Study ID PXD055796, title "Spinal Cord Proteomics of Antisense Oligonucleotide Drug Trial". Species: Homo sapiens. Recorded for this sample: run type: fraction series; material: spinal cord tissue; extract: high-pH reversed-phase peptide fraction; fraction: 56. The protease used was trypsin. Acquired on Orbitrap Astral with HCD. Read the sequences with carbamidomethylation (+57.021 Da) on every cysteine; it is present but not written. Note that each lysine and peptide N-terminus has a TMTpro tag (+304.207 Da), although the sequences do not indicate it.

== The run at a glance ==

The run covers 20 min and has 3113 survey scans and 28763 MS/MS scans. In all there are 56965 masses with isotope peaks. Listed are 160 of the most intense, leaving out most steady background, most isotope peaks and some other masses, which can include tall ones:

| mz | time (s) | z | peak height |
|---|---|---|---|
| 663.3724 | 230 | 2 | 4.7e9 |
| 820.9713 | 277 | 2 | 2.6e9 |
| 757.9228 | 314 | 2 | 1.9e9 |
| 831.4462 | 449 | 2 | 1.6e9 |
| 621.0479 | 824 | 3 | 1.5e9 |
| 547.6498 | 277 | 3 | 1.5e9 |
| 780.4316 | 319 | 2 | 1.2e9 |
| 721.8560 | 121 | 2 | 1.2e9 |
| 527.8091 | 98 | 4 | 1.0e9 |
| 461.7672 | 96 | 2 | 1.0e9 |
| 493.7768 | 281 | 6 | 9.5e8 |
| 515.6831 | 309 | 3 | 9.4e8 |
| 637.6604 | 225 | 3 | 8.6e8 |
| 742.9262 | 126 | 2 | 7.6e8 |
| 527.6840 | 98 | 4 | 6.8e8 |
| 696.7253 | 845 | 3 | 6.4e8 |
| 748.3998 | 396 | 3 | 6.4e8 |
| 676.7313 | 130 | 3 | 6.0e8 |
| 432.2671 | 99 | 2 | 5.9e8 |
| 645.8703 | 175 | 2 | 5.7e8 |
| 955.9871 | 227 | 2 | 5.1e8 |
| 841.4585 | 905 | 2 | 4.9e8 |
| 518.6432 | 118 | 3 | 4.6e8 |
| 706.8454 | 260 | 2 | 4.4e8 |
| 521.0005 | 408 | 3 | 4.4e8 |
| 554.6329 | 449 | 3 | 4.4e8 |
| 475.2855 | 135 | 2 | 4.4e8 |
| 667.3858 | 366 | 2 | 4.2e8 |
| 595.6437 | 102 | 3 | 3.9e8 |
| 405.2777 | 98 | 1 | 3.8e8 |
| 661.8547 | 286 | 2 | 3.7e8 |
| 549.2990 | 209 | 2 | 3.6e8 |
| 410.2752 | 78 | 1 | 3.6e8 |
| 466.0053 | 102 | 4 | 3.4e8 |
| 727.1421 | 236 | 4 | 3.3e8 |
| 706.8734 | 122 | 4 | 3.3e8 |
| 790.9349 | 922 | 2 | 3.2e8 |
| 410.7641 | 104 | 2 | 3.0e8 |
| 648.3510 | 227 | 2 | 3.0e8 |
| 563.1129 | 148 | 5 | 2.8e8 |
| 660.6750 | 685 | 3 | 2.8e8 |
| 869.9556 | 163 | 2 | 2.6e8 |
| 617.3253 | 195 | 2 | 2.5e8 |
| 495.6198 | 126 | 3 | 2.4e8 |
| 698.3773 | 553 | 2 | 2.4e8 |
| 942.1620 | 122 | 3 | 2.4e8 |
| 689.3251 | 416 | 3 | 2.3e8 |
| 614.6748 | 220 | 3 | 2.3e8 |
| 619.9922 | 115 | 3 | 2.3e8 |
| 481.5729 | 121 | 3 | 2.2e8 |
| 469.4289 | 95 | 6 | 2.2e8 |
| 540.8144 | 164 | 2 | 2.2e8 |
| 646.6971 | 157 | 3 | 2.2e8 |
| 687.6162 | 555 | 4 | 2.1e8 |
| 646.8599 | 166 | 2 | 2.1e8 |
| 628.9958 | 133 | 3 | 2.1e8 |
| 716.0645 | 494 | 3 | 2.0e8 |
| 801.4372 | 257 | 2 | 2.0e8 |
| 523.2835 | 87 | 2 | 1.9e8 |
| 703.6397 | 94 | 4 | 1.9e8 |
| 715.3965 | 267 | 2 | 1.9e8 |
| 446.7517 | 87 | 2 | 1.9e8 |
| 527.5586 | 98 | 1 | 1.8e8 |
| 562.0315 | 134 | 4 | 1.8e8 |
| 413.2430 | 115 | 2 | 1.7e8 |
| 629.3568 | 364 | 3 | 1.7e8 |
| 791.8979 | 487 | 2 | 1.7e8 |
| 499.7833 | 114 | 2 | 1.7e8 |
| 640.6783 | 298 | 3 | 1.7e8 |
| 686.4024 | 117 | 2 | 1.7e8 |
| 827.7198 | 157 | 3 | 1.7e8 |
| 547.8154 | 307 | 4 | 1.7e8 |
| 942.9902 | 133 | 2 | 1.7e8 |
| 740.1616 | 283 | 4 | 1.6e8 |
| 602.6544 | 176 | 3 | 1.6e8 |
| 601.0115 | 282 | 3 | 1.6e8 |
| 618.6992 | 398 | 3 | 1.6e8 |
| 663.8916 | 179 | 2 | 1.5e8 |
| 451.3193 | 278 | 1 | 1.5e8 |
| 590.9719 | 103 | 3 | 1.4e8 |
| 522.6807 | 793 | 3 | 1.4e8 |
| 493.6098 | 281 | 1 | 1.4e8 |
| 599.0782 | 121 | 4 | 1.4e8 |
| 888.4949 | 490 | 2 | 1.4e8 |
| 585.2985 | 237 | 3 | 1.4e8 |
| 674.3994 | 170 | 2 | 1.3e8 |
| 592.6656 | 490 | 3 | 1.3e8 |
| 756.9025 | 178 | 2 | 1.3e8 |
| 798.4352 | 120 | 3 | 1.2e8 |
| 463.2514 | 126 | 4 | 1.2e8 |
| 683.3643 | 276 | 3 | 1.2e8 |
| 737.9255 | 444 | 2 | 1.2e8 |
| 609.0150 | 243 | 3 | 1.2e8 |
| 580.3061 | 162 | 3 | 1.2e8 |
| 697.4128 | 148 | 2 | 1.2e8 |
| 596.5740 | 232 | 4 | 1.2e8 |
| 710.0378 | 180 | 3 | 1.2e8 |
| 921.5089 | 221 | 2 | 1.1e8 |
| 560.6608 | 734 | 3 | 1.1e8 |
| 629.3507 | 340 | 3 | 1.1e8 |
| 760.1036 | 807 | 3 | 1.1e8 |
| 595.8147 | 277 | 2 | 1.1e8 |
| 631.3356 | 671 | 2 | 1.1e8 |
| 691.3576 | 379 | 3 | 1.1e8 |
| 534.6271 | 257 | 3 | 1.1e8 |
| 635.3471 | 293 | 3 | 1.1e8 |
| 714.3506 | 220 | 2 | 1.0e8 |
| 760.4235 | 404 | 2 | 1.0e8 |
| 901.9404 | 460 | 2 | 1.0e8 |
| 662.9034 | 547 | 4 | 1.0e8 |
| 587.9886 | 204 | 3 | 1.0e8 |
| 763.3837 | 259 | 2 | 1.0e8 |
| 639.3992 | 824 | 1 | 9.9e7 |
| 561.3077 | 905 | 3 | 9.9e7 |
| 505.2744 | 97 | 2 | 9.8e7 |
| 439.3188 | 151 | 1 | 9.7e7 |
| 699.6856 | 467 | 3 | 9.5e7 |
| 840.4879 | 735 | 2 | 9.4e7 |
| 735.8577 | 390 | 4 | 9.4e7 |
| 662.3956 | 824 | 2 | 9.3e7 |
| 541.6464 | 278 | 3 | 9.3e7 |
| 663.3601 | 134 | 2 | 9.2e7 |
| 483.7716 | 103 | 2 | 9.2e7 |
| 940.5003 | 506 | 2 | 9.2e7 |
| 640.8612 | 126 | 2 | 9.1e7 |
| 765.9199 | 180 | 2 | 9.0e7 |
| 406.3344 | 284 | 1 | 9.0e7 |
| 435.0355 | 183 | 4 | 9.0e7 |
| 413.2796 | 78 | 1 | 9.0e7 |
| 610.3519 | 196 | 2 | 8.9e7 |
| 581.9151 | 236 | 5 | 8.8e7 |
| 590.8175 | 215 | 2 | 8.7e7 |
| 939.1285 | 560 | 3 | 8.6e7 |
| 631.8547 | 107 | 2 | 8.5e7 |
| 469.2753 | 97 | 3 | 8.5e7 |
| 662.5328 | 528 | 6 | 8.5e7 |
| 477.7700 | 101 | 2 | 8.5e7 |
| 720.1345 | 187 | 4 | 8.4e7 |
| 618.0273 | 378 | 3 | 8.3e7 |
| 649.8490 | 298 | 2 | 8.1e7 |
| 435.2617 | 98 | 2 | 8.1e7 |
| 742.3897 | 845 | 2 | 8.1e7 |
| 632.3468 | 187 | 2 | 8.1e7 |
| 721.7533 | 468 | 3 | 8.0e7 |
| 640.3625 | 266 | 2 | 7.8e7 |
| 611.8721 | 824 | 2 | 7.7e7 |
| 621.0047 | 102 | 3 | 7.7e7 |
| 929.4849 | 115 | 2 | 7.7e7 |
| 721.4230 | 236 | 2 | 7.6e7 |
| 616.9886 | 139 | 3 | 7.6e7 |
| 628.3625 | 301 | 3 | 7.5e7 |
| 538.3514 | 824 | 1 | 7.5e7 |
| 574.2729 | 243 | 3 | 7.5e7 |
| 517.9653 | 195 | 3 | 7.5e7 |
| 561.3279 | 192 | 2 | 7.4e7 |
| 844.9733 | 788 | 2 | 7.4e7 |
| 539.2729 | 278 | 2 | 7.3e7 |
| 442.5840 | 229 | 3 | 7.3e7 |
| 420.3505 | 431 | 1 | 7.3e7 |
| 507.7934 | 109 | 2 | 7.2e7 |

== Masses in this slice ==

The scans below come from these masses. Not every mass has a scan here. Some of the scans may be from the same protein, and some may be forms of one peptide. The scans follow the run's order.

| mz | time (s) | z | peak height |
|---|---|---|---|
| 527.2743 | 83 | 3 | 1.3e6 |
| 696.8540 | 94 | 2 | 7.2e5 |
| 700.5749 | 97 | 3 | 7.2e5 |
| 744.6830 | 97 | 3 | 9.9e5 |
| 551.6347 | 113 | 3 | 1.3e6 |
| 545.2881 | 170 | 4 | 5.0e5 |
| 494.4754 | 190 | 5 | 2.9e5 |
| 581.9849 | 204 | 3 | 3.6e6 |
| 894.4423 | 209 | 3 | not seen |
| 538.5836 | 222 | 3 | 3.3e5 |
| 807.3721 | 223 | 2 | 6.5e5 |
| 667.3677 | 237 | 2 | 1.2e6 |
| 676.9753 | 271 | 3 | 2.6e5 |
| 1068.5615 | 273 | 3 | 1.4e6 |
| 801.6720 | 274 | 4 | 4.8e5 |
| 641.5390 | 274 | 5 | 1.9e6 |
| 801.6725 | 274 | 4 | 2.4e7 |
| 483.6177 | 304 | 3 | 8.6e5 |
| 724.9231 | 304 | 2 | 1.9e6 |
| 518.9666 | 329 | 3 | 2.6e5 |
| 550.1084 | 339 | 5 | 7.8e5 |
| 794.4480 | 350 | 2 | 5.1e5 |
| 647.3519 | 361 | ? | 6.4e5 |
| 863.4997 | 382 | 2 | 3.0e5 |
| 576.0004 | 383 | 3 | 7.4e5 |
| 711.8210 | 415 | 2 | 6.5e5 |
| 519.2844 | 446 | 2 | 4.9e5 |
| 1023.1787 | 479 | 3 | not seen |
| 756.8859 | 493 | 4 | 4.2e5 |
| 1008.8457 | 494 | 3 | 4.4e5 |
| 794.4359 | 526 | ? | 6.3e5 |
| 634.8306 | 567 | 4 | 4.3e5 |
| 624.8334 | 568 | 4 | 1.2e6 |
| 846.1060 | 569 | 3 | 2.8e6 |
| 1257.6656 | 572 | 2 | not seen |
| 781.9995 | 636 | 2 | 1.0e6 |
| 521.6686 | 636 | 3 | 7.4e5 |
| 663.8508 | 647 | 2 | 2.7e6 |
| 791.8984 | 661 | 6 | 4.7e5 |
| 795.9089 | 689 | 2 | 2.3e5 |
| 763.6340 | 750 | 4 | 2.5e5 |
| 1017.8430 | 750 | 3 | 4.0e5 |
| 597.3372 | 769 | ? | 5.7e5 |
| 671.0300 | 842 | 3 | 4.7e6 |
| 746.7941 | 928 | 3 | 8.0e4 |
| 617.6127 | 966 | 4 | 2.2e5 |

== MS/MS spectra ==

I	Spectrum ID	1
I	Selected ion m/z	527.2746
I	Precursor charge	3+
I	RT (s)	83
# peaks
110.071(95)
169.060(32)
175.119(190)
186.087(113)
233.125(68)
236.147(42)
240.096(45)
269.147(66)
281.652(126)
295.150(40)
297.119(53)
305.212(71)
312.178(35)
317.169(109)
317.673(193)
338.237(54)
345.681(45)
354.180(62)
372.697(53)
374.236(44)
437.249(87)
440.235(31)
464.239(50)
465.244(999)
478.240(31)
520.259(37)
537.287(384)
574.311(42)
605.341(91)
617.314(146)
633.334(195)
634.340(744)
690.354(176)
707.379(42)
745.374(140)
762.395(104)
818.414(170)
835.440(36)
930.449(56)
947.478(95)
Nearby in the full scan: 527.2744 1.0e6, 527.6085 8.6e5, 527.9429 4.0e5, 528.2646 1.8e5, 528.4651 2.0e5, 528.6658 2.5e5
Explained peaks: 110.071 [Imm-H] | 175.119 [y1] | 186.087 [internal-GQ] | 269.147 [y4++] | 295.150 [y2-NH3] | 305.212 [cleaved tag] | 312.178 [y2] | 317.673 [y5++] | 437.249 [a1] | 440.235 [y3] | 465.244 [b1] | 520.259 [y4-NH3] | 537.287 [y4] | 605.341 [a3] | 617.314 [y5-NH3] | 633.334 [b3] | 634.340 [y5] | 690.354 [b4] | 745.374 [y6-NH3] | 762.395 [y6] | 818.414 [b5] | 930.449 [y8-NH3] | 947.478 [y8]
Candidate sequences:
1. CPAGQQPPQHR (0.99)
From: Neurabin-2 (PPP1R9B, Q96SB3)

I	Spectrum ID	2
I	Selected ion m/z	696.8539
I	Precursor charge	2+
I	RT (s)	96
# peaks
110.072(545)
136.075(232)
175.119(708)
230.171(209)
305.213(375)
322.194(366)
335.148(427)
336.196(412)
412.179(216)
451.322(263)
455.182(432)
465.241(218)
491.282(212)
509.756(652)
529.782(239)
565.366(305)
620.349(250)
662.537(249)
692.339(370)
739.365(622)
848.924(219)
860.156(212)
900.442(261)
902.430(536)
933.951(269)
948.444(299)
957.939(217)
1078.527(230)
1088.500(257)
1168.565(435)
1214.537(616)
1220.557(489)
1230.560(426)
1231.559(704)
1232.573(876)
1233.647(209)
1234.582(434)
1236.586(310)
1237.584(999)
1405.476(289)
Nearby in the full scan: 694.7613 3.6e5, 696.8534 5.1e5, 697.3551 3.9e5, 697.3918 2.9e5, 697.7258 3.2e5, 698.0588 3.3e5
Explained peaks: 110.072 [Imm-H] | 136.075 [Imm-Y] | 175.119 [y1] | 305.213 [cleaved tag] | 335.148 [y2] | 455.182 [y3-NH3] | 491.282 [b2] | 529.782 [b7++] | 739.365 [y6] | 902.430 [y7]
Candidate sequences:
1. GEYPAVHCR (0.98)
From: Solute carrier family 15 member 2 (SLC15A2, Q16348)

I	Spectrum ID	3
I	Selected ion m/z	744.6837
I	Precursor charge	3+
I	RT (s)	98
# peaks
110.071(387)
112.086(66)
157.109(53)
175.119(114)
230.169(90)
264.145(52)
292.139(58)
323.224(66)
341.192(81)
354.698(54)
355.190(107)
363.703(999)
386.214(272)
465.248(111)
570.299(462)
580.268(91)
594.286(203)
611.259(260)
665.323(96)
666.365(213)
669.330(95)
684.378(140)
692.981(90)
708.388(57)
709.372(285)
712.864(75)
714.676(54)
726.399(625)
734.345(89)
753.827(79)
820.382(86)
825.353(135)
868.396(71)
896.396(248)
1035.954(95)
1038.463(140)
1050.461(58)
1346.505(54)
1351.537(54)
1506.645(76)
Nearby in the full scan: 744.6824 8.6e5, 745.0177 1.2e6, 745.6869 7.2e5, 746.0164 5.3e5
Explained peaks: 110.071 [Imm-H] | 112.086 [Imm-R-NH3] | 157.109 [y1-H2O] | 175.119 [y1] | 292.139 [internal-PGH] | 341.192 [internal-PSR] | 354.698 [y7-H2O++] | 355.190 [y7-NH3++] | 363.703 [y7++] | 386.214 [y4] | 465.248 [b1] | 594.286 [b2] | 611.259 [internal-PGHFGD] | 665.323 [b3] | 708.388 [y7-H2O] | 709.372 [y7-NH3] | 726.399 [y7] | 753.827 [b11++] | 825.353 [b4] | 868.396 [a5] | 896.396 [b5] | 1050.461 [b7] | 1506.645 [b11]
Candidate sequences:
1. CEACAPGHFGDPSRPGGR (0.99)
From: Laminin subunit beta-2 (LAMB2, P55268)

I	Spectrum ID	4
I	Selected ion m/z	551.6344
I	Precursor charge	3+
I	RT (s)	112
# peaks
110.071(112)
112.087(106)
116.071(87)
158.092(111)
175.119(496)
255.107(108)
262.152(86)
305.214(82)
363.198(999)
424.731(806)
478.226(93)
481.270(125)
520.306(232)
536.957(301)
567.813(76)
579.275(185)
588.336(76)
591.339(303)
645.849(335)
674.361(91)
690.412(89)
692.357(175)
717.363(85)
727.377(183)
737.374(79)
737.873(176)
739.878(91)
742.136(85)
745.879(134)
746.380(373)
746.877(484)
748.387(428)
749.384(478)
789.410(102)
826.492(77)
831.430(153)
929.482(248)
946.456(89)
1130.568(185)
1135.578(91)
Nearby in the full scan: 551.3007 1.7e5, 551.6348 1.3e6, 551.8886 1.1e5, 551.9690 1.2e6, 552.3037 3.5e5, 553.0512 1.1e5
Explained peaks: 112.087 [Imm-R-NH3] | 158.092 [y1-NH3] | 175.119 [y1] | 262.152 [y2] | 305.214 [cleaved tag] | 363.198 [y3] | 424.731 [y7++] | 478.226 [y4] | 481.270 [b7++] | 520.306 [b3] | 579.275 [y5] | 588.336 [b9++] | 591.339 [b4] | 645.849 [b10++] | 690.412 [b5] | 692.357 [y6] | 739.878 [b12++] | 831.430 [y7-NH3] | 946.456 [y8-NH3]
Candidate sequences:
1. TGGAVDRLTDTSR (0.99)
From: Tubulin polymerization-promoting protein family member 3 (TPPP3, Q9BW30)

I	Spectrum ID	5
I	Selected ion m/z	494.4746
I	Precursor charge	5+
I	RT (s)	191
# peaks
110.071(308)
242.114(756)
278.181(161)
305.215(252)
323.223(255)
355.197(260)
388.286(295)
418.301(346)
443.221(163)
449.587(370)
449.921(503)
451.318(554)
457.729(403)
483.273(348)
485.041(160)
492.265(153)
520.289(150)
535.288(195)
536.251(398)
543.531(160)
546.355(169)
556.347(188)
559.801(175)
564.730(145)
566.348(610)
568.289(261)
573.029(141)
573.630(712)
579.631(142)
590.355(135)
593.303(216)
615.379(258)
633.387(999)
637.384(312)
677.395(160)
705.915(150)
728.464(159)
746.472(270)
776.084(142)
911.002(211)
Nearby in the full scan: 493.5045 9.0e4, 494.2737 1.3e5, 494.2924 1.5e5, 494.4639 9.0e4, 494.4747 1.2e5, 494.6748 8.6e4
Explained peaks: 110.071 [Imm-H] | 278.181 [b2++] | 305.215 [cleaved tag] | 418.301 [b1] | 449.587 [b6+++] | 449.921 [b6+++ iso1] | 451.318 [y1] | 457.729 [b5++] | 535.288 [b8+++] | 566.348 [y2] | 573.630 [b9+++] | 637.384 [y3]
Candidate sequences:
1. LHEDDKEQDIADK (0.99)
From: Solute carrier family 12 member 2 (SLC12A2, P55011)

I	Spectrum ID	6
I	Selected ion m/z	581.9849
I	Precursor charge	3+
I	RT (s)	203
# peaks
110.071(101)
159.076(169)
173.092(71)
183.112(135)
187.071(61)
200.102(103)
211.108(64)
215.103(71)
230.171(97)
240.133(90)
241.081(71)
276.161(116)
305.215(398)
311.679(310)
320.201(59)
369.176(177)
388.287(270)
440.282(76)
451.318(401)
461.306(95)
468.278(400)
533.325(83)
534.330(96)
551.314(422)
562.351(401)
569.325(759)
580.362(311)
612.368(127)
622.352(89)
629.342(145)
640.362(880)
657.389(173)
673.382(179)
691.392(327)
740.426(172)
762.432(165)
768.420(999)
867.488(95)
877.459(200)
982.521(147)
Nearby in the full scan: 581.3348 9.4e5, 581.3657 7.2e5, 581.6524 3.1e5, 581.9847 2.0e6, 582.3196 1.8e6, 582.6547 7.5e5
Explained peaks: 159.076 [internal-DA-CO] | 173.092 [internal-TA] | 187.071 [internal-DA] | 200.102 [internal-AQ] | 215.103 [internal-VD] | 241.081 [internal-E(-h2o)E] | 305.215 [cleaved tag] | 440.282 [a1] | 451.318 [y1] | 468.278 [b1] | 551.314 [b2-H2O] | 562.351 [y2-H2O] | 569.325 [b2] | 580.362 [y2] | 612.368 [a3] | 622.352 [b3-H2O] | 640.362 [b3] | 673.382 [y3-H2O] | 691.392 [y3] | 740.426 [a4] | 762.432 [y4] | 768.420 [b4] | 867.488 [b5] | 877.459 [y5] | 982.521 [b6]
Candidate sequences:
1. YTAQVDAE(-h2o)EK (0.65)
2. YTAQVDAEE(-h2o)K (0.20)
The peaks do not settle the modification site.
From: ATP synthase peripheral stalk subunit d, mitochondrial (ATP5PD, O75947)

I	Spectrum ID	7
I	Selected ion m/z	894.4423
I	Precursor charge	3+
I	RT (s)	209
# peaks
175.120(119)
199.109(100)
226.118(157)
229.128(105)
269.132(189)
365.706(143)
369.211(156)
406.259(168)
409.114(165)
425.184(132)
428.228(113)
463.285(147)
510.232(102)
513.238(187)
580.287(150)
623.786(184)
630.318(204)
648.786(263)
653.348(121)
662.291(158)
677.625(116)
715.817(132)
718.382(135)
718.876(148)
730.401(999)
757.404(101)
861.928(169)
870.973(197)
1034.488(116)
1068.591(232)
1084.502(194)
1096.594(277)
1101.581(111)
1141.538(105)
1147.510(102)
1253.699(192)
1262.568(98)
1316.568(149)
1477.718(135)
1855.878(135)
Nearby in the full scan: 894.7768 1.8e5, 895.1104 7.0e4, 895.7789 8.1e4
Explained peaks: 175.120 [y1] | 369.211 [internal-P(ox)GVV] | 406.259 [b1] | 463.285 [b2] | 662.291 [y6] | 730.401 [b5] | 1096.594 [b9] | 1147.510 [y11]
Candidate sequences:
1. TGPP(ox)GPP(ox)GVVGPQGPTGETGPM(ox)GER (0.30)
2. TGPP(ox)GPP(ox)GVVGPQGPTGETGP(ox)MGER (0.05)
3. other (0.65)
The peaks do not settle the modification site.
From: Collagen alpha-1(V) chain (COL5A1, P20908), if the peptide is right

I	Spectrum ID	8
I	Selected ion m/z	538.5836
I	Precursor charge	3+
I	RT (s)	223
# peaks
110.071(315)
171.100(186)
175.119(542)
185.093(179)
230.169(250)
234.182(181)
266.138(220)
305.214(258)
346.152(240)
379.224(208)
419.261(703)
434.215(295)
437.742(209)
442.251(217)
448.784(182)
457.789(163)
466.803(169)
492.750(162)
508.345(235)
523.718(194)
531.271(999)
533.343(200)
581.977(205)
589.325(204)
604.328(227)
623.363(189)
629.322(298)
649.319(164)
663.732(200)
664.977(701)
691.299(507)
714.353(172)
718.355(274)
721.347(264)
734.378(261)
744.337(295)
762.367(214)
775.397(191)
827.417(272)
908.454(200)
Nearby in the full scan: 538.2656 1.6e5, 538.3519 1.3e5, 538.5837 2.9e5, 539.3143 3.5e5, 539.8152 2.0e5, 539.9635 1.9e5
Explained peaks: 175.119 [y1] | 266.138 [y4++] | 305.214 [cleaved tag] | 346.152 [y5++] | 434.215 [y3] | 531.271 [y4] | 691.299 [y5] | 721.347 [b3]
Candidate sequences:
1. WDDTTCPVCR (0.95)
From: BRCA1-associated protein (BRAP, Q7Z569)

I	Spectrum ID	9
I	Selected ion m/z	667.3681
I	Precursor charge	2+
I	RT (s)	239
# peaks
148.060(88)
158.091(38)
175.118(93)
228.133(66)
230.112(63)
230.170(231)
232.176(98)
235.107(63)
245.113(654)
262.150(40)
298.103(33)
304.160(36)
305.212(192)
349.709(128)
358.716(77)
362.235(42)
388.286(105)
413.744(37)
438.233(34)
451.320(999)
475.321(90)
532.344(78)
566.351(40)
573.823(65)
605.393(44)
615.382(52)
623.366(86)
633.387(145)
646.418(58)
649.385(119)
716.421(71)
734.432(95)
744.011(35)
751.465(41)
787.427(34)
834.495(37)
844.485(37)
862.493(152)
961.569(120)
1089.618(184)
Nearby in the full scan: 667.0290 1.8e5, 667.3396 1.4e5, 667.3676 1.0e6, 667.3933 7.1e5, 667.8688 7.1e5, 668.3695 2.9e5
Explained peaks: 148.060 [y1] | 245.113 [y2] | 305.212 [cleaved tag] | 362.235 [b1] | 475.321 [b2] | 532.344 [b3] | 605.393 [a4] | 615.382 [b4-H2O] | 633.387 [b4] | 716.421 [b5-H2O] | 734.432 [b5] | 834.495 [a6] | 844.485 [b6-H2O] | 862.493 [b6] | 961.569 [b7] | 1089.618 [b8]
Candidate sequences:
1. GIGTTQVQPE (0.99)
From: MICOS complex subunit MIC60 (IMMT, Q16891)

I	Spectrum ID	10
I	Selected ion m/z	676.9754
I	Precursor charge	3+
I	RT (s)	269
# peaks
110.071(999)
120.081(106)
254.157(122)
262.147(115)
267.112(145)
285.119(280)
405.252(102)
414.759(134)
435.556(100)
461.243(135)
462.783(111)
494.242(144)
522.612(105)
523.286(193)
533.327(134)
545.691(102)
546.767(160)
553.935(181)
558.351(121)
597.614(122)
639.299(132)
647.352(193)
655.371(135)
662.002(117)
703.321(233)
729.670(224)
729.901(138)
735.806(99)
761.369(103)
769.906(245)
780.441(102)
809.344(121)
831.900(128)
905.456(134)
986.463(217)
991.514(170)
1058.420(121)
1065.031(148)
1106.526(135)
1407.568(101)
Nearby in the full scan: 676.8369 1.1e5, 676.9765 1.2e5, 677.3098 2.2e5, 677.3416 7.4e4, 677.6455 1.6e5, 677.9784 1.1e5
Explained peaks: 110.071 [Imm-H] | 120.081 [Imm-F] | 267.112 [y2-H2O] | 285.119 [y2] | 523.286 [b2] | 991.514 [b7-CH4SO] | 1407.568 [y11]
Candidate sequences:
1. AM(ox)VTTACHEFFEHE (0.55)
2. other (0.45)
From: Protein S100-B (S100B, P04271), if the peptide is right

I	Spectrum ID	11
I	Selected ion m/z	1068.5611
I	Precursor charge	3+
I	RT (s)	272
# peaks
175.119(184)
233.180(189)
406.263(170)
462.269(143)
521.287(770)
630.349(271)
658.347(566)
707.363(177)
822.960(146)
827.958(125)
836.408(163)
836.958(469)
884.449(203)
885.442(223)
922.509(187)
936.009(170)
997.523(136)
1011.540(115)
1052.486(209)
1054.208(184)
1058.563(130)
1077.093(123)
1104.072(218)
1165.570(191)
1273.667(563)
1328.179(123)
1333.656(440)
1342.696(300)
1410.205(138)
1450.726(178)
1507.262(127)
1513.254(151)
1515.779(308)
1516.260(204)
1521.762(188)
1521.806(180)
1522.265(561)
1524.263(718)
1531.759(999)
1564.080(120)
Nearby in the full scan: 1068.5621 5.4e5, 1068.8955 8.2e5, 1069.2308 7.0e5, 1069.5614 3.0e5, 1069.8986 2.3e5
Explained peaks: 175.119 [y1] | 406.263 [b1] | 462.269 [y4] | 521.287 [b2] | 630.349 [a3] | 658.347 [b3] | 707.363 [y7] | 827.958 [b10-H2O++] | 836.408 [y8] | 836.958 [b10++] | 884.449 [b5] | 936.009 [b12++] | 997.523 [b6] | 1011.540 [b14-NH3++] | 1052.486 [y10] | 1104.072 [y19++] | 1165.570 [y11] | 1273.667 [y22++] | 1328.179 [b20++] | 1333.656 [y13] | 1531.759 [y15]
Candidate sequences:
1. TDHPEIGEGKPTPALSEEASSSSIR (0.99)
From: MICOS complex subunit MIC60 (IMMT, Q16891)

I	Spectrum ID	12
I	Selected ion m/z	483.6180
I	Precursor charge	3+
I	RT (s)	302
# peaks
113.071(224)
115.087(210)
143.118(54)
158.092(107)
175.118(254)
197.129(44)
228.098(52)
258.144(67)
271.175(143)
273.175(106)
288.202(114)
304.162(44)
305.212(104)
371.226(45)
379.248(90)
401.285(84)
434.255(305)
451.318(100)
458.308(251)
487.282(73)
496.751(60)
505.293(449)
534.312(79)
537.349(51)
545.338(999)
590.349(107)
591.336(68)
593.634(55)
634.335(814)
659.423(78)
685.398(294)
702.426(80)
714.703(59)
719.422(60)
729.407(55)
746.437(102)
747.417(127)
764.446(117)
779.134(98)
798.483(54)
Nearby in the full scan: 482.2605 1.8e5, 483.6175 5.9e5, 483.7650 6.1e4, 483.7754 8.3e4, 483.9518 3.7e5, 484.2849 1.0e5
Explained peaks: 158.092 [y1-NH3] | 175.118 [y1] | 258.144 [internal-SGI] | 271.175 [y2-NH3] | 273.175 [y5++] | 288.202 [y2] | 305.212 [cleaved tag] | 371.226 [internal-SGII] | 401.285 [y3] | 434.255 [b1] | 458.308 [y4] | 487.282 [b2-H2O] | 505.293 [b2] | 545.338 [y5] | 634.335 [b3] | 685.398 [y6-NH3] | 702.426 [y6] | 719.422 [a4] | 729.407 [b4-H2O] | 747.417 [b4] | 798.483 [y7-NH3]
Candidate sequences:
1. EAELR(cit)SGIIR (0.90)
From: Long-chain-fatty-acid--CoA ligase 1 (ACSL1, P33121)

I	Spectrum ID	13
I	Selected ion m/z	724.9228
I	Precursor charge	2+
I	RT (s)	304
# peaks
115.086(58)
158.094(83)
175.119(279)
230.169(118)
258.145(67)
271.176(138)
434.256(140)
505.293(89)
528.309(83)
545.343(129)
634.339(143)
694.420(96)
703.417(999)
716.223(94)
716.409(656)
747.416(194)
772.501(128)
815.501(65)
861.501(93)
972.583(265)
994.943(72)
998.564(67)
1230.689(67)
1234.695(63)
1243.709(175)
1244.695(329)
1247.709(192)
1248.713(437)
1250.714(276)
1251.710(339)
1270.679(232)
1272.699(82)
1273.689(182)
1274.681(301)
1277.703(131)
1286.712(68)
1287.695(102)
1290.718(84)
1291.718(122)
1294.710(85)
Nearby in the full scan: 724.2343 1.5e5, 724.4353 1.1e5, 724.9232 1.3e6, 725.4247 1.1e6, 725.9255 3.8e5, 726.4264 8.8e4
The same neutral mass as scan 12, at another charge and at about the same time. The peaks in common include that scan's b1, b2, b3, b4, y1 and y5.
Explained peaks: 158.094 [y1-NH3] | 175.119 [y1] | 258.145 [internal-SGI] | 271.176 [y2-NH3] | 434.256 [b1] | 505.293 [b2] | 528.309 [y5-NH3] | 545.343 [y5] | 634.339 [b3] | 716.409 [p-NH3++] | 747.416 [b4] | 815.501 [y7] | 998.564 [y9-NH3]
Candidate sequences:
1. EAELR(cit)SGIIR (0.90)
From: Long-chain-fatty-acid--CoA ligase 1 (ACSL1, P33121)

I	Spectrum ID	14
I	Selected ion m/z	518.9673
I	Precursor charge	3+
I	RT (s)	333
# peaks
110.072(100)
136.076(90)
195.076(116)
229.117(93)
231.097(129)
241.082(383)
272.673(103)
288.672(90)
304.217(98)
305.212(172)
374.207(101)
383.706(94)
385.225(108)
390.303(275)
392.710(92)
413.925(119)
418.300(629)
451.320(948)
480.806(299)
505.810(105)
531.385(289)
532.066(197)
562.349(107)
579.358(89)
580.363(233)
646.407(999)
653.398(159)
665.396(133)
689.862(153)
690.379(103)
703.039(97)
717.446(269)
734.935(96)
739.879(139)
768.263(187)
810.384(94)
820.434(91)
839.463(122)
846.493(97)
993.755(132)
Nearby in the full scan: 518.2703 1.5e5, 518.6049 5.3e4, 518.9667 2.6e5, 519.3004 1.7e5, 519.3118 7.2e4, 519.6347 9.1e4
Explained peaks: 229.117 [internal-ID] | 390.303 [a1] | 418.300 [b1] | 451.320 [y1] | 531.385 [b2] | 562.349 [y2-H2O] | 580.363 [y2] | 646.407 [b3] | 717.446 [b4] | 820.434 [y4-H2O] | 846.493 [b5]
Candidate sequences:
1. LIDAEEEK (0.99)
From: Rab GTPase-activating protein 1 (RABGAP1, Q9Y3P9)

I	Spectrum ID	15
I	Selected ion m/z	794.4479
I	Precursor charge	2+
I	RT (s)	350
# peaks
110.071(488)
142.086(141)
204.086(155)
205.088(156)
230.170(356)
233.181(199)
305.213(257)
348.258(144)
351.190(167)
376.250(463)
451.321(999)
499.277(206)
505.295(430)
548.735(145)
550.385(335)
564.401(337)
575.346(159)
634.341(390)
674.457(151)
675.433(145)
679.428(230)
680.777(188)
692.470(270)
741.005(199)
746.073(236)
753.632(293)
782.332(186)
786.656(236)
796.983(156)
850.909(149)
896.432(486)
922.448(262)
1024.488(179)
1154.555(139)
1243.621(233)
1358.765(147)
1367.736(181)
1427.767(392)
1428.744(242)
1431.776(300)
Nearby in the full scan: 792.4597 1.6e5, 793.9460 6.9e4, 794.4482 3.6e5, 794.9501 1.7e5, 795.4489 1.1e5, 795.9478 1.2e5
Explained peaks: 305.213 [cleaved tag] | 348.258 [a1] | 376.250 [b1] | 451.321 [y1] | 505.295 [b2] | 564.401 [y2] | 634.341 [b3] | 674.457 [y3-H2O] | 675.433 [y3-NH3] | 692.470 [y3] | 896.432 [b5] | 1024.488 [b6]
Candidate sequences:
1. AEEFDQIK (0.99)
From: Activating signal cointegrator 1 complex subunit 3 (ASCC3, Q8N3C0)

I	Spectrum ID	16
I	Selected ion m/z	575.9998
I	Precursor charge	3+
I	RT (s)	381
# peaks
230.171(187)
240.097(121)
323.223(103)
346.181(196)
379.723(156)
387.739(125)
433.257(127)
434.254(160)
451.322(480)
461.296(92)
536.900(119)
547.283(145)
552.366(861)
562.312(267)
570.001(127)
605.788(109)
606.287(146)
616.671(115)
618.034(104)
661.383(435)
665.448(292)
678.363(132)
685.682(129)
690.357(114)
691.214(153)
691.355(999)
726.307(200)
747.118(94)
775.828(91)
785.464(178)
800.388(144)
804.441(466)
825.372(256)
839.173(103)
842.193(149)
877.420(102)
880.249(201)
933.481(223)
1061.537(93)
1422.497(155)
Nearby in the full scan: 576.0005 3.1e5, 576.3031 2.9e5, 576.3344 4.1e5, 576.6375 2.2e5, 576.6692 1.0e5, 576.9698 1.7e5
Explained peaks: 434.254 [b1] | 451.322 [y1] | 552.366 [y2] | 562.312 [b2] | 665.448 [y3] | 691.355 [b3] | 804.441 [b4] | 933.481 [b5] | 1061.537 [b6]
Candidate sequences:
1. EQELEQLTK (0.99)
From: Ras association domain-containing protein 8 (RASSF8, Q8NHQ8)

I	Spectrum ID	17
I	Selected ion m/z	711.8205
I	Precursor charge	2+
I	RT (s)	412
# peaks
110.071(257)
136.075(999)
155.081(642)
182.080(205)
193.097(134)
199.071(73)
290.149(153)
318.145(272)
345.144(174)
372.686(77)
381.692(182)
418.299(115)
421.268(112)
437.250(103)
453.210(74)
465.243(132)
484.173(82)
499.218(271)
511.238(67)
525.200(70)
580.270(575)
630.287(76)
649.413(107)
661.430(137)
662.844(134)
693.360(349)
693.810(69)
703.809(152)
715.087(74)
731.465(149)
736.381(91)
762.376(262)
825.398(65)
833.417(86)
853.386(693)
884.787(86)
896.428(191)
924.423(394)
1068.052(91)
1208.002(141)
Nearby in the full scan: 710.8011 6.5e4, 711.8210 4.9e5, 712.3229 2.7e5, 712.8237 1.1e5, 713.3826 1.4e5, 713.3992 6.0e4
Explained peaks: 136.075 [Imm-Y] | 155.081 [internal-PG] | 182.080 [y1] | 318.145 [internal-PGY] | 345.144 [y2] | 437.250 [a1] | 465.243 [b1] | 499.218 [y4] | 580.270 [b2] | 693.360 [b3] | 853.386 [b4] | 896.428 [a5] | 924.423 [b5]
Candidate sequences:
1. CDLCAPGYY (0.99)
From: Laminin subunit beta-2 (LAMB2, P55268)

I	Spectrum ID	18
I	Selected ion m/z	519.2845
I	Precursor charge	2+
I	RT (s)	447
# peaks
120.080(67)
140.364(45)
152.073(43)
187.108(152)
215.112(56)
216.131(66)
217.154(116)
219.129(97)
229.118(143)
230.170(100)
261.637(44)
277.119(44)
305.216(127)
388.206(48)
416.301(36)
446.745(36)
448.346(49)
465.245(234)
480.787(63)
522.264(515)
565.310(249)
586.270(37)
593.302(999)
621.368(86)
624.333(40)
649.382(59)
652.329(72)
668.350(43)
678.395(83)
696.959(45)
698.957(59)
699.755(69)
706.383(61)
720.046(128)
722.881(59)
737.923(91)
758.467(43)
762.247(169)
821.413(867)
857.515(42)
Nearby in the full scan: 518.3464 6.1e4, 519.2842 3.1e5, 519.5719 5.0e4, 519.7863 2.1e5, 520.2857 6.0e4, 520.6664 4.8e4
Explained peaks: 217.154 [y2] | 229.118 [internal-LD] | 305.216 [cleaved tag] | 465.245 [b1] | 522.264 [b2] | 565.310 [a3] | 593.302 [b3] | 678.395 [a4] | 706.383 [b4] | 821.413 [b5]
Candidate sequences:
1. CGALDVV (0.90)
From: Collagen alpha-2(VI) chain (COL6A2, P12110)

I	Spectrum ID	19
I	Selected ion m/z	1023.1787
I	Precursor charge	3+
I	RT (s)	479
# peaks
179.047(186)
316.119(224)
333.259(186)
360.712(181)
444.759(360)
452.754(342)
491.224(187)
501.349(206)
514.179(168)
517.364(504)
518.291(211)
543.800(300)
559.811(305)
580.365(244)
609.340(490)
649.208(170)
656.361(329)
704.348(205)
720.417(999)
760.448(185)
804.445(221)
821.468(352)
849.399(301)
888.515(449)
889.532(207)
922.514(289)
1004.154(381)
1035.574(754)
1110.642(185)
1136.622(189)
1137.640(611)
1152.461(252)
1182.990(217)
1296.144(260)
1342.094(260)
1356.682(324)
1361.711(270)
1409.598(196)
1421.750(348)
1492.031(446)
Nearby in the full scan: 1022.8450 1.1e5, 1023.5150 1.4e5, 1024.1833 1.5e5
Explained peaks: 360.712 [y4-H2O++] | 517.364 [b2] | 580.365 [y2] | 720.417 [y4-H2O] | 821.468 [y5-CH4SO] | 888.515 [b5] | 922.514 [y6-CH4SO] | 1035.574 [b6] | 1136.622 [b7] | 1421.750 [b10]
Candidate sequences:
1. VIQNEFTVGEECELETM(ox)TGEK (0.90)
From: Fatty acid-binding protein, liver (FABP1, P07148) (or a close relative)

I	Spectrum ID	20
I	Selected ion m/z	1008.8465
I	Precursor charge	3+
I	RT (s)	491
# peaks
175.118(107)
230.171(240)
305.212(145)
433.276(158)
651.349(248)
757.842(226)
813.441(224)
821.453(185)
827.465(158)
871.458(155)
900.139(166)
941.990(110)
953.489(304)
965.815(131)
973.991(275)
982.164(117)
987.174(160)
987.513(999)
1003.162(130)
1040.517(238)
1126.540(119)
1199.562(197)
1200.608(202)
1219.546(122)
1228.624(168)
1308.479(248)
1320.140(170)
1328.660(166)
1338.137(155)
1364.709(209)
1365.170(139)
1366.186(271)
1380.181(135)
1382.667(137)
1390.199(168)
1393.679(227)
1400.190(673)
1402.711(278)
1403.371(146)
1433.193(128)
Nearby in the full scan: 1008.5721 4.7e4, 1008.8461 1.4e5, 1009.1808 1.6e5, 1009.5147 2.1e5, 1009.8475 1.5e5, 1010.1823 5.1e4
Explained peaks: 175.118 [y1] | 305.212 [cleaved tag] | 433.276 [b1] | 651.349 [b3] | 813.441 [y11++] | 821.453 [y7] | 973.991 [b11++] | 987.513 [p-CH4SO+++] | 1003.162 [p-NH3+++] | 1390.199 [b18++]
Candidate sequences:
1. QM(ox)AYENLNDKDQELGEYLAR (0.90)
From: Secretogranin-2 (SCG2, P13521)

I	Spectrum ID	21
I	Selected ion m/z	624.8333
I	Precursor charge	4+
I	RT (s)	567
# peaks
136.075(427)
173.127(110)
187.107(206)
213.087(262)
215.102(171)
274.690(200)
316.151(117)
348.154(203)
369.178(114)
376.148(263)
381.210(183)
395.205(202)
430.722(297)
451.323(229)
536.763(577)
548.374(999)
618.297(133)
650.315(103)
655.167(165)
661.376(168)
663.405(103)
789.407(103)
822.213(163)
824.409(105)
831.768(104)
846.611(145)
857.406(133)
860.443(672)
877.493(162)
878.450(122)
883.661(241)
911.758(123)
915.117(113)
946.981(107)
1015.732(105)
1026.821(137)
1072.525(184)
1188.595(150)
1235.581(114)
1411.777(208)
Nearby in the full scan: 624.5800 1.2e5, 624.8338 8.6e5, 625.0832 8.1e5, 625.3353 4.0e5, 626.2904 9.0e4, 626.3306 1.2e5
Explained peaks: 136.075 [Imm-Y] | 274.690 [y2++] | 316.151 [internal-TVD] | 376.148 [internal-PDY] | 451.323 [y1] | 548.374 [y2] | 663.405 [y3] | 789.407 [b5] | 860.443 [b6] | 877.493 [y5] | 1072.525 [b8] | 1235.581 [b9]
Candidate sequences:
1. NT(-h2o)GTEAPDYLATVDVDPK (0.15)
2. NTGT(-h2o)EAPDYLATVDVDPK (0.15)
3. NTGTE(-h2o)APDYLATVDVDPK (0.05)
4. other (0.65)
The peaks do not settle the modification site.
From: Methanethiol oxidase (SELENBP1, Q13228), if the peptide is right

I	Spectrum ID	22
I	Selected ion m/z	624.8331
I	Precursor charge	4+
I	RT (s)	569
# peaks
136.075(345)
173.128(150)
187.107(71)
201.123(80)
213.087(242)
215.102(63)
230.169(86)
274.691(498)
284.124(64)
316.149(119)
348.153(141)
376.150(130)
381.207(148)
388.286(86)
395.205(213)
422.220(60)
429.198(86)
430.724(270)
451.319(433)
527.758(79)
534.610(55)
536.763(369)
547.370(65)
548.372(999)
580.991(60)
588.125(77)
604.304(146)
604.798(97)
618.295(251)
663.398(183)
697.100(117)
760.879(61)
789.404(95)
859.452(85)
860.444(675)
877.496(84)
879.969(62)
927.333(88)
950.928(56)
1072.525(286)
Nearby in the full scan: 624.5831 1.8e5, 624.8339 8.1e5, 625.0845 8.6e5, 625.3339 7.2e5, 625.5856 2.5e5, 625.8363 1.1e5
Explained peaks: 136.075 [Imm-Y] | 173.128 [internal-TV-CO] | 187.107 [internal-VD-CO] | 201.123 [internal-TV] | 213.087 [internal-PD] | 215.102 [internal-VD] | 274.691 [y2++] | 284.124 [internal-APD] | 316.149 [internal-TVD] | 376.150 [internal-PDY] | 429.198 [internal-VDVD] | 451.319 [y1] | 548.372 [y2] | 663.398 [y3] | 789.404 [b5] | 860.444 [b6] | 877.496 [y5] | 1072.525 [b8]
Candidate sequences:
1. NT(-h2o)GTEAPDYLATVDVDPK (0.15)
2. NTGT(-h2o)EAPDYLATVDVDPK (0.15)
3. NTGTE(-h2o)APDYLATVDVDPK (0.05)
4. other (0.65)
The peaks do not settle the modification site.
From: Methanethiol oxidase (SELENBP1, Q13228), if the peptide is right

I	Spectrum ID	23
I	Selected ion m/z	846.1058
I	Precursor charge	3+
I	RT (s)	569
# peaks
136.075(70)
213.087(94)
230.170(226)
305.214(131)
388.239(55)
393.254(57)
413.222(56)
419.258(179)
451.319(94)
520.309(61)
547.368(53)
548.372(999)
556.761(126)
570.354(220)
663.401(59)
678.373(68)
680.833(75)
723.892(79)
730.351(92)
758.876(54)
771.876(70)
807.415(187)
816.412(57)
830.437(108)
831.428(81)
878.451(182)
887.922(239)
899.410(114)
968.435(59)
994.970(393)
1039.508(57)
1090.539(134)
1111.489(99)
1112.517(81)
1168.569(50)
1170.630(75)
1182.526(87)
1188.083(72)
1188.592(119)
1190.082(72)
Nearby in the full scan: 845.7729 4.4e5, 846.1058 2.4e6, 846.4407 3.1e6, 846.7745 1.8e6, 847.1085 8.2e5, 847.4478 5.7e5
Explained peaks: 136.075 [Imm-Y] | 213.087 [internal-PD] | 305.214 [cleaved tag] | 419.258 [b1] | 451.319 [y1] | 520.309 [b2] | 548.372 [y2] | 663.401 [y3] | 678.373 [b4] | 723.892 [y10++] | 807.415 [b5] | 878.451 [b6] | 1090.539 [b8] | 1170.630 [y8]
Candidate sequences:
1. NTGTEAPDYLATVDVDPK + a sodium ion in place of a proton (+21.982 Da) (site open) (0.90)
From: Methanethiol oxidase (SELENBP1, Q13228)

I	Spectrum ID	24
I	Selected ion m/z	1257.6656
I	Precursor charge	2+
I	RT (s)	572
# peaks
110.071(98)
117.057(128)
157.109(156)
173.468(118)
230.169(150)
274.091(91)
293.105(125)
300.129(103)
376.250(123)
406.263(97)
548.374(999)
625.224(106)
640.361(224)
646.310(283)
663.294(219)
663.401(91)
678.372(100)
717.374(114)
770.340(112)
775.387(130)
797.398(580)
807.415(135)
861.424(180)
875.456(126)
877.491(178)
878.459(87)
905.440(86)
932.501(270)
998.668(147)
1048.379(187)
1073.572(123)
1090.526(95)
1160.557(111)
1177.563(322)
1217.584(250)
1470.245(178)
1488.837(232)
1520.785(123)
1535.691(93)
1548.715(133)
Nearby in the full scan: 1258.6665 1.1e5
Compared with scan 23, this peptide measures about 21.98 Da lighter. Recurring here: that scan's b4, b5, b6, b8, y2 and y3.
Explained peaks: 548.374 [y2] | 663.401 [y3] | 678.372 [b4] | 807.415 [b5] | 861.424 [b6-NH3] | 877.491 [y5] | 878.459 [b6] | 1090.526 [b8] | 1520.785 [b12-H2O]
Candidate sequences:
1. NTGTEAPDYLATVDVDPK (0.90)
From: Methanethiol oxidase (SELENBP1, Q13228)

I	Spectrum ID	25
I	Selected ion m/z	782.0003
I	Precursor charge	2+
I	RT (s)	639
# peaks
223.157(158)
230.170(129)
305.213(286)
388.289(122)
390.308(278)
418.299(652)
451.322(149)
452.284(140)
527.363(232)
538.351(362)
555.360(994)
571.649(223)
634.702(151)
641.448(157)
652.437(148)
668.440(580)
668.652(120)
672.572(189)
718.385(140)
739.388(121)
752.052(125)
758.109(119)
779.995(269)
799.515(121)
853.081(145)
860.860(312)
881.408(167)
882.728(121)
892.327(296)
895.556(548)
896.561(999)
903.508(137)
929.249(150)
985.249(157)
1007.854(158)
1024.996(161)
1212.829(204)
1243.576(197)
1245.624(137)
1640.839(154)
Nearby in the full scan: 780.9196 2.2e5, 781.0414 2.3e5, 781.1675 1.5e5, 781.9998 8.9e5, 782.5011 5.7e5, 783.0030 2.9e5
Explained peaks: 305.213 [cleaved tag] | 390.308 [a1] | 418.299 [b1] | 451.322 [y1] | 527.363 [a2] | 538.351 [y2] | 555.360 [b2] | 668.440 [b3] | 895.556 [y5]
Candidate sequences:
1. IHIPFISK (0.95)
From: COP9 signalosome complex subunit 2 (COPS2, P61201)

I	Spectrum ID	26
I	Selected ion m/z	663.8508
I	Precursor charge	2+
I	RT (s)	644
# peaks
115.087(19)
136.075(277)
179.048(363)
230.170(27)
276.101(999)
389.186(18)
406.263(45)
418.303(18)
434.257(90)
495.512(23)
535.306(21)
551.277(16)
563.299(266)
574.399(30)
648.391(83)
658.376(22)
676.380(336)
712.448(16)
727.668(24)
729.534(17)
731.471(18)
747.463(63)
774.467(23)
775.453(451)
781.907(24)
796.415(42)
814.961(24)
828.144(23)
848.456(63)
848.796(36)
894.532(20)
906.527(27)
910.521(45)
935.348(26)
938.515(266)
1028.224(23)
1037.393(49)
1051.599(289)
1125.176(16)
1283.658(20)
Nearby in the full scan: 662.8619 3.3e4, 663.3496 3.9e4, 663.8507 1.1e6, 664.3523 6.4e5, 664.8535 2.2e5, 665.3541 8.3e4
Explained peaks: 136.075 [Imm-Y] | 179.048 [y1] | 276.101 [y2] | 389.186 [y3] | 406.263 [a1] | 434.257 [b1] | 535.306 [a2] | 563.299 [b2] | 648.391 [a3] | 658.376 [b3-H2O] | 676.380 [b3] | 775.453 [b4] | 910.521 [a5] | 938.515 [b5] | 1051.599 [b6]
Candidate sequences:
1. EEIVYLPC (0.99)
From: Methanethiol oxidase (SELENBP1, Q13228)

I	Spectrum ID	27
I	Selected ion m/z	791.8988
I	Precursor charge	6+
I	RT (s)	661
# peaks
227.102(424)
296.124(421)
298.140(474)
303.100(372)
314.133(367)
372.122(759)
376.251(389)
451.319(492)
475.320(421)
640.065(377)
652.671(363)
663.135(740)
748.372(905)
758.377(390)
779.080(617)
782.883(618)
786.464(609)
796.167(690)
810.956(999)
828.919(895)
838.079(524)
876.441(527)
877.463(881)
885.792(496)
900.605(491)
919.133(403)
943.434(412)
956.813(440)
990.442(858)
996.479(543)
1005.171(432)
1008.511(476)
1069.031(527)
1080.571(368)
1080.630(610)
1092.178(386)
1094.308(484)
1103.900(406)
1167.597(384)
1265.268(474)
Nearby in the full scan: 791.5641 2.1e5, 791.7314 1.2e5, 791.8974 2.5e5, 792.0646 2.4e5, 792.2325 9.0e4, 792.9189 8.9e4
Explained peaks: 376.251 [b1] | 475.320 [b2] | 758.377 [y17+++] | 877.463 [b6] | 919.133 [y21+++] | 990.442 [y8] | 1008.511 [b7] | 1103.900 [y26+++]
Candidate sequences:
1. AVASEDMPESLPEAEQLLQQHAGIKDEIDGHQDSYQR isolated at M+3 (0.60)
2. other (0.40)
From: Spectrin beta chain, erythrocytic (SPTB, P11277), if the peptide is right

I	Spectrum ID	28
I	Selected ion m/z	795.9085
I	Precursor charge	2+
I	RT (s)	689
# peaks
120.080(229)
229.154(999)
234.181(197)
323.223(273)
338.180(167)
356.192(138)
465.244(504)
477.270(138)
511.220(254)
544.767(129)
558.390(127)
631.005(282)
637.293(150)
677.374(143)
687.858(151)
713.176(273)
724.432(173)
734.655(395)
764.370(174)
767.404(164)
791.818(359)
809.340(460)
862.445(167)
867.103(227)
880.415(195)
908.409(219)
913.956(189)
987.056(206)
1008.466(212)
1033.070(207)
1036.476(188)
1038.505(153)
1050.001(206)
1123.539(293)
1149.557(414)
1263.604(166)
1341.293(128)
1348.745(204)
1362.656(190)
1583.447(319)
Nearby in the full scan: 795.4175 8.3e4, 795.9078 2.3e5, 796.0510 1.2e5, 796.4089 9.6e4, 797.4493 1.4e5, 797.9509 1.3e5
Explained peaks: 229.154 [y2] | 356.192 [internal-QIN] | 477.270 [b2] | 637.293 [b3] | 809.340 [b5] | 880.415 [a6] | 908.409 [b6] | 1036.476 [b7] | 1149.557 [b8] | 1263.604 [b9] | 1362.656 [b10]
Candidate sequences:
1. GDCDGVQINVPI (0.99)
From: Integrin beta-2 (ITGB2, P05107)

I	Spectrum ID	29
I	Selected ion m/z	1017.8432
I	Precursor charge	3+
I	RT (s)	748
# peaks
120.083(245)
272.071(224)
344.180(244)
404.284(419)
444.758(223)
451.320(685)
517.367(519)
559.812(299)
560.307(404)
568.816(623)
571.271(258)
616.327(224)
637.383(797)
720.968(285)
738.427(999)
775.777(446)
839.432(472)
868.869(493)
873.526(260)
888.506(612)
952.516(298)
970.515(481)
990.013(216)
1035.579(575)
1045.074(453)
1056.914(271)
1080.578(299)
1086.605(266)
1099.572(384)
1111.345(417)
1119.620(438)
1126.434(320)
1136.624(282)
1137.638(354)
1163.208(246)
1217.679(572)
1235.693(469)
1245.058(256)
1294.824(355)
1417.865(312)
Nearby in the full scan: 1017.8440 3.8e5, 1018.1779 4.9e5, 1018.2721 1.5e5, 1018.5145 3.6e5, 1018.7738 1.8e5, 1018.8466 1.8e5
Against scan 19, this peptide measures about 16.01 Da lighter. Recurring here: that scan's b2, b5, b6 and b7.
Explained peaks: 120.083 [Imm-F] | 344.180 [internal-LET] | 404.284 [b1] | 451.320 [y1] | 517.367 [b2] | 637.383 [y3] | 738.427 [y4] | 888.506 [b5] | 952.516 [y6-H2O] | 970.515 [y6] | 1035.579 [b6] | 1099.572 [y7] | 1136.624 [b7] | 1217.679 [b8-H2O] | 1235.693 [b8]
Candidate sequences:
1. VIQNEFTVGEECELETMTGEK (0.99)
From: Fatty acid-binding protein, liver (FABP1, P07148) (or a close relative)

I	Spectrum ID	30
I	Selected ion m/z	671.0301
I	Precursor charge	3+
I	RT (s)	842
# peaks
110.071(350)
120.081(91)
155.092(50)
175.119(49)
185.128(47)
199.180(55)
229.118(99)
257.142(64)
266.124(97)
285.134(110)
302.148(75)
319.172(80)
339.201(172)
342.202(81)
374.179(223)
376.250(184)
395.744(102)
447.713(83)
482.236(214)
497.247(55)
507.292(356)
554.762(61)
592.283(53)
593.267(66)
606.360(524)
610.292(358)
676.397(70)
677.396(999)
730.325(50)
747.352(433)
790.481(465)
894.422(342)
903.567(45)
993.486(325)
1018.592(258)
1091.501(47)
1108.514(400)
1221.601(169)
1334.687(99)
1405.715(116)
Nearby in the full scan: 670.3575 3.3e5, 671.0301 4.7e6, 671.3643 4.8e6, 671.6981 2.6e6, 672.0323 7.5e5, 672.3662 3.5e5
Explained peaks: 110.071 [Imm-H] | 120.081 [Imm-F] | 175.119 [y1] | 185.128 [internal-AL] | 229.118 [internal-ID] | 266.124 [internal-HQ] | 285.134 [internal-FH] | 302.148 [y3-NH3] | 319.172 [y3] | 342.202 [internal-LID] | 374.179 [y6++] | 376.250 [b1] | 447.713 [y7++] | 482.236 [y4] | 497.247 [y8++] | 507.292 [b2] | 554.762 [y9++] | 592.283 [y5-H2O] | 593.267 [y5-NH3] | 606.360 [b3] | 610.292 [y5] | 677.396 [b4] | 730.325 [y6-NH3] | 747.352 [y6] | 790.481 [b5] | 894.422 [y7] | 903.567 [b6] | 993.486 [y8] | 1018.592 [b7] | 1091.501 [y9-NH3] | 1108.514 [y9] | 1221.601 [y10] | 1334.687 [y11] | 1405.715 [y12]
Candidate sequences:
1. AMVALIDVFHQYSGR (0.99)
From: Protein S100-B (S100B, P04271)

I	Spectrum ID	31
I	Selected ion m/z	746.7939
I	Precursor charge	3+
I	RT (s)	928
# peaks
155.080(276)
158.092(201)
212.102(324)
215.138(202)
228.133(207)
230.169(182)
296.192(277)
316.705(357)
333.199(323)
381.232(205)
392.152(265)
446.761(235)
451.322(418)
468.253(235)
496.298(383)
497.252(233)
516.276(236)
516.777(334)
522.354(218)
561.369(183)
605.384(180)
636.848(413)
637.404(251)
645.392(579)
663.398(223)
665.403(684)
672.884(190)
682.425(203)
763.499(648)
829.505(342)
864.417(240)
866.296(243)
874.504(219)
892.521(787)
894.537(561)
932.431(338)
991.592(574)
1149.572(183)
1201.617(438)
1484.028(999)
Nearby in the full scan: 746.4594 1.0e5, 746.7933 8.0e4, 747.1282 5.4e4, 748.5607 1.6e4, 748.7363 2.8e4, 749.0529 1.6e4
Explained peaks: 451.322 [y1] | 522.354 [y2] | 637.404 [a3] | 665.403 [b3] | 672.884 [b9-NH3++] | 763.499 [y5] | 874.504 [b5-H2O] | 892.521 [b5] | 991.592 [b6]
Candidate sequences:
1. NFVINVVN(deam)RLGAIAK isolated at M+1 (0.70)
2. other (0.30)
From: Collagen alpha-2(VI) chain (COL6A2, P12110), if the peptide is right

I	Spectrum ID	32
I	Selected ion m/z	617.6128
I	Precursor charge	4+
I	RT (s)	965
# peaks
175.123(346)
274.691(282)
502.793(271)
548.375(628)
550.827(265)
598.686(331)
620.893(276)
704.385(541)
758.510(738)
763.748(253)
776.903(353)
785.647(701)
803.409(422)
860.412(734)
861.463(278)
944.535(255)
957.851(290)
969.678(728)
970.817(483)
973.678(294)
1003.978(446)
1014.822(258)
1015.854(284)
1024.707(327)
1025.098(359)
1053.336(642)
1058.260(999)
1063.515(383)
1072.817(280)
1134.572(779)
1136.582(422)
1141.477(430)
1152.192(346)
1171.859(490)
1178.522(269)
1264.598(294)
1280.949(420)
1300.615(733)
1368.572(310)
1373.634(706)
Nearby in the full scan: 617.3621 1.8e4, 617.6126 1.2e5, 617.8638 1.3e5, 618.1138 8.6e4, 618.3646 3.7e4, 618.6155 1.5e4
Explained peaks: 274.691 [y2++] | 548.375 [y2] | 758.510 [y4]
Candidate sequences:
1. LFEMVLGPAAYNVPLPK (0.60)
2. other (0.40)
From: MICOS complex subunit MIC60 (IMMT, Q16891), if the peptide is right

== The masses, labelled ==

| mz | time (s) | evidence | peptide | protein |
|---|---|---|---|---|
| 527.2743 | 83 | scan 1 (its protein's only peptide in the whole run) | CPAGQQPPQHR | PPP1R9B (rests on one peptide) |
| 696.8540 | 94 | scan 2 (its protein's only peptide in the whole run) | GEYPAVHCR | SLC15A2 (rests on one peptide) |
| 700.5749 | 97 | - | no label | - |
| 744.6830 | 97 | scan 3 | CEACAPGHFGDPSRPGGR | LAMB2 |
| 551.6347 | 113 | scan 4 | TGGAVDRLTDTSR | TPPP3 |
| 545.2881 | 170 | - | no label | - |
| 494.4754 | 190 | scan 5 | LHEDDKEQDIADK | SLC12A2 |
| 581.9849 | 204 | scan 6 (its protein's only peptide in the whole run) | YTAQVDAE(-h2o)EK (site uncertain) | ATP5PD (rests on one peptide) |
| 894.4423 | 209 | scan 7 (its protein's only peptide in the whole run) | TGPP(ox)GPP(ox)GVVGPQGPTGETGPM(ox)GER (only a guess) | COL5A1, if the peptide is right (rests on one peptide) |
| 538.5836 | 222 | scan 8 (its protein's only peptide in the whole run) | WDDTTCPVCR | BRAP (rests on one peptide) |
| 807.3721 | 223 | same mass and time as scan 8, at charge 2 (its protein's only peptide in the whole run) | WDDTTCPVCR | BRAP (rests on one peptide) |
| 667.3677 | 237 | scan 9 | GIGTTQVQPE | IMMT |
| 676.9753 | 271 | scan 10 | AM(ox)VTTACHEFFEHE (uncertain) | S100B, if the peptide is right |
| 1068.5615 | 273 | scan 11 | TDHPEIGEGKPTPALSEEASSSSIR | IMMT |
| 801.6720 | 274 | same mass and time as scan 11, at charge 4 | TDHPEIGEGKPTPALSEEASSSSIR | IMMT |
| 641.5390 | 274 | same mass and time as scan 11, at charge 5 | TDHPEIGEGKPTPALSEEASSSSIR | IMMT |
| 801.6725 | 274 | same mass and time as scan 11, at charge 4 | TDHPEIGEGKPTPALSEEASSSSIR | IMMT |
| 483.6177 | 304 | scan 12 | EAELR(cit)SGIIR | ACSL1 |
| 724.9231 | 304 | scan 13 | EAELR(cit)SGIIR | ACSL1 |
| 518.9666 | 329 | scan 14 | LIDAEEEK | RABGAP1 |
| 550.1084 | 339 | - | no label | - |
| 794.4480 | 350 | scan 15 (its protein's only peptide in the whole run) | AEEFDQIK | ASCC3 (rests on one peptide) |
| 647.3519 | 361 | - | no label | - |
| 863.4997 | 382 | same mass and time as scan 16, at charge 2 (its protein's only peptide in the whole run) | EQELEQLTK | RASSF8 (rests on one peptide) |
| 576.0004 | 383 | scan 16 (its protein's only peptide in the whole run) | EQELEQLTK | RASSF8 (rests on one peptide) |
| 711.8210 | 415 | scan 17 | CDLCAPGYY | LAMB2 |
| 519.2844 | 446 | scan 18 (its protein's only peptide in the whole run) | CGALDVV | COL6A2 (rests on one peptide) |
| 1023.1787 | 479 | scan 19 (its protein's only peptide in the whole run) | VIQNEFTVGEECELETM(ox)TGEK | FABP1 (or a close relative) (rests on one peptide) |
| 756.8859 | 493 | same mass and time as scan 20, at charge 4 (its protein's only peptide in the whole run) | QM(ox)AYENLNDKDQELGEYLAR | SCG2 (rests on one peptide) |
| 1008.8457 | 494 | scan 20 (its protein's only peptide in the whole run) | QM(ox)AYENLNDKDQELGEYLAR | SCG2 (rests on one peptide) |
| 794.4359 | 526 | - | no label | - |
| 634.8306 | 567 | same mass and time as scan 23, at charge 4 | NTGTEAPDYLATVDVDPK + a sodium ion in place of a proton (+21.982 Da) (site open) | SELENBP1 |
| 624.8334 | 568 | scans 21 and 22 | NT(-h2o)GTEAPDYLATVDVDPK (only a guess) | SELENBP1, if the peptide is right |
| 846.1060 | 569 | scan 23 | NTGTEAPDYLATVDVDPK + a sodium ion in place of a proton (+21.982 Da) (site open) | SELENBP1 |
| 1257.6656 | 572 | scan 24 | NTGTEAPDYLATVDVDPK | SELENBP1 |
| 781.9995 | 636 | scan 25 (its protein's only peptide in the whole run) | IHIPFISK | COPS2 (rests on one peptide) |
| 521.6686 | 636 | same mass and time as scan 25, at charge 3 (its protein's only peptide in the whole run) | IHIPFISK | COPS2 (rests on one peptide) |
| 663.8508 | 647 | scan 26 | EEIVYLPC | SELENBP1 |
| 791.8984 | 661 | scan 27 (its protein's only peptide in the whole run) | AVASEDMPESLPEAEQLLQQHAGIKDEIDGHQDSYQR isolated at M+3 (uncertain) | SPTB, if the peptide is right (rests on one peptide) |
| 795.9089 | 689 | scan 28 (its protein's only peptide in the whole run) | GDCDGVQINVPI | ITGB2 (rests on one peptide) |
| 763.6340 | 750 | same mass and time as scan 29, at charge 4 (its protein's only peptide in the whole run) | VIQNEFTVGEECELETMTGEK | FABP1 (or a close relative) (rests on one peptide) |
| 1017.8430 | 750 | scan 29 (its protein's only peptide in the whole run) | VIQNEFTVGEECELETMTGEK | FABP1 (or a close relative) (rests on one peptide) |
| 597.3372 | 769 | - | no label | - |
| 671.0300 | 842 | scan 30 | AMVALIDVFHQYSGR | S100B |
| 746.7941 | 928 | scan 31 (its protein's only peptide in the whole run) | NFVINVVN(deam)RLGAIAK isolated at M+1 (uncertain) | COL6A2, if the peptide is right (rests on one peptide) |
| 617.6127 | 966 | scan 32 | LFEMVLGPAAYNVPLPK (uncertain) | IMMT, if the peptide is right |

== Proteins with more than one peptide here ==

- Scans 3 and 17: 2 peptides of Laminin subunit beta-2 (LAMB2, P55268). These scans cover residues 813-821 and 965-982 of its 1798 residues.
- Scans 9 and 11: 2 peptides of MICOS complex subunit MIC60 (IMMT, Q16891). These scans cover residues 171-195 and 749-758 of its 758 residues. Scan 32 may belong here too.
- Scans 23, 24 and 26: 2 peptides of Methanethiol oxidase (SELENBP1, Q13228). These scans cover residues 24-31 and 35-52 of its 472 residues. Scans 21 and 22 may belong here too.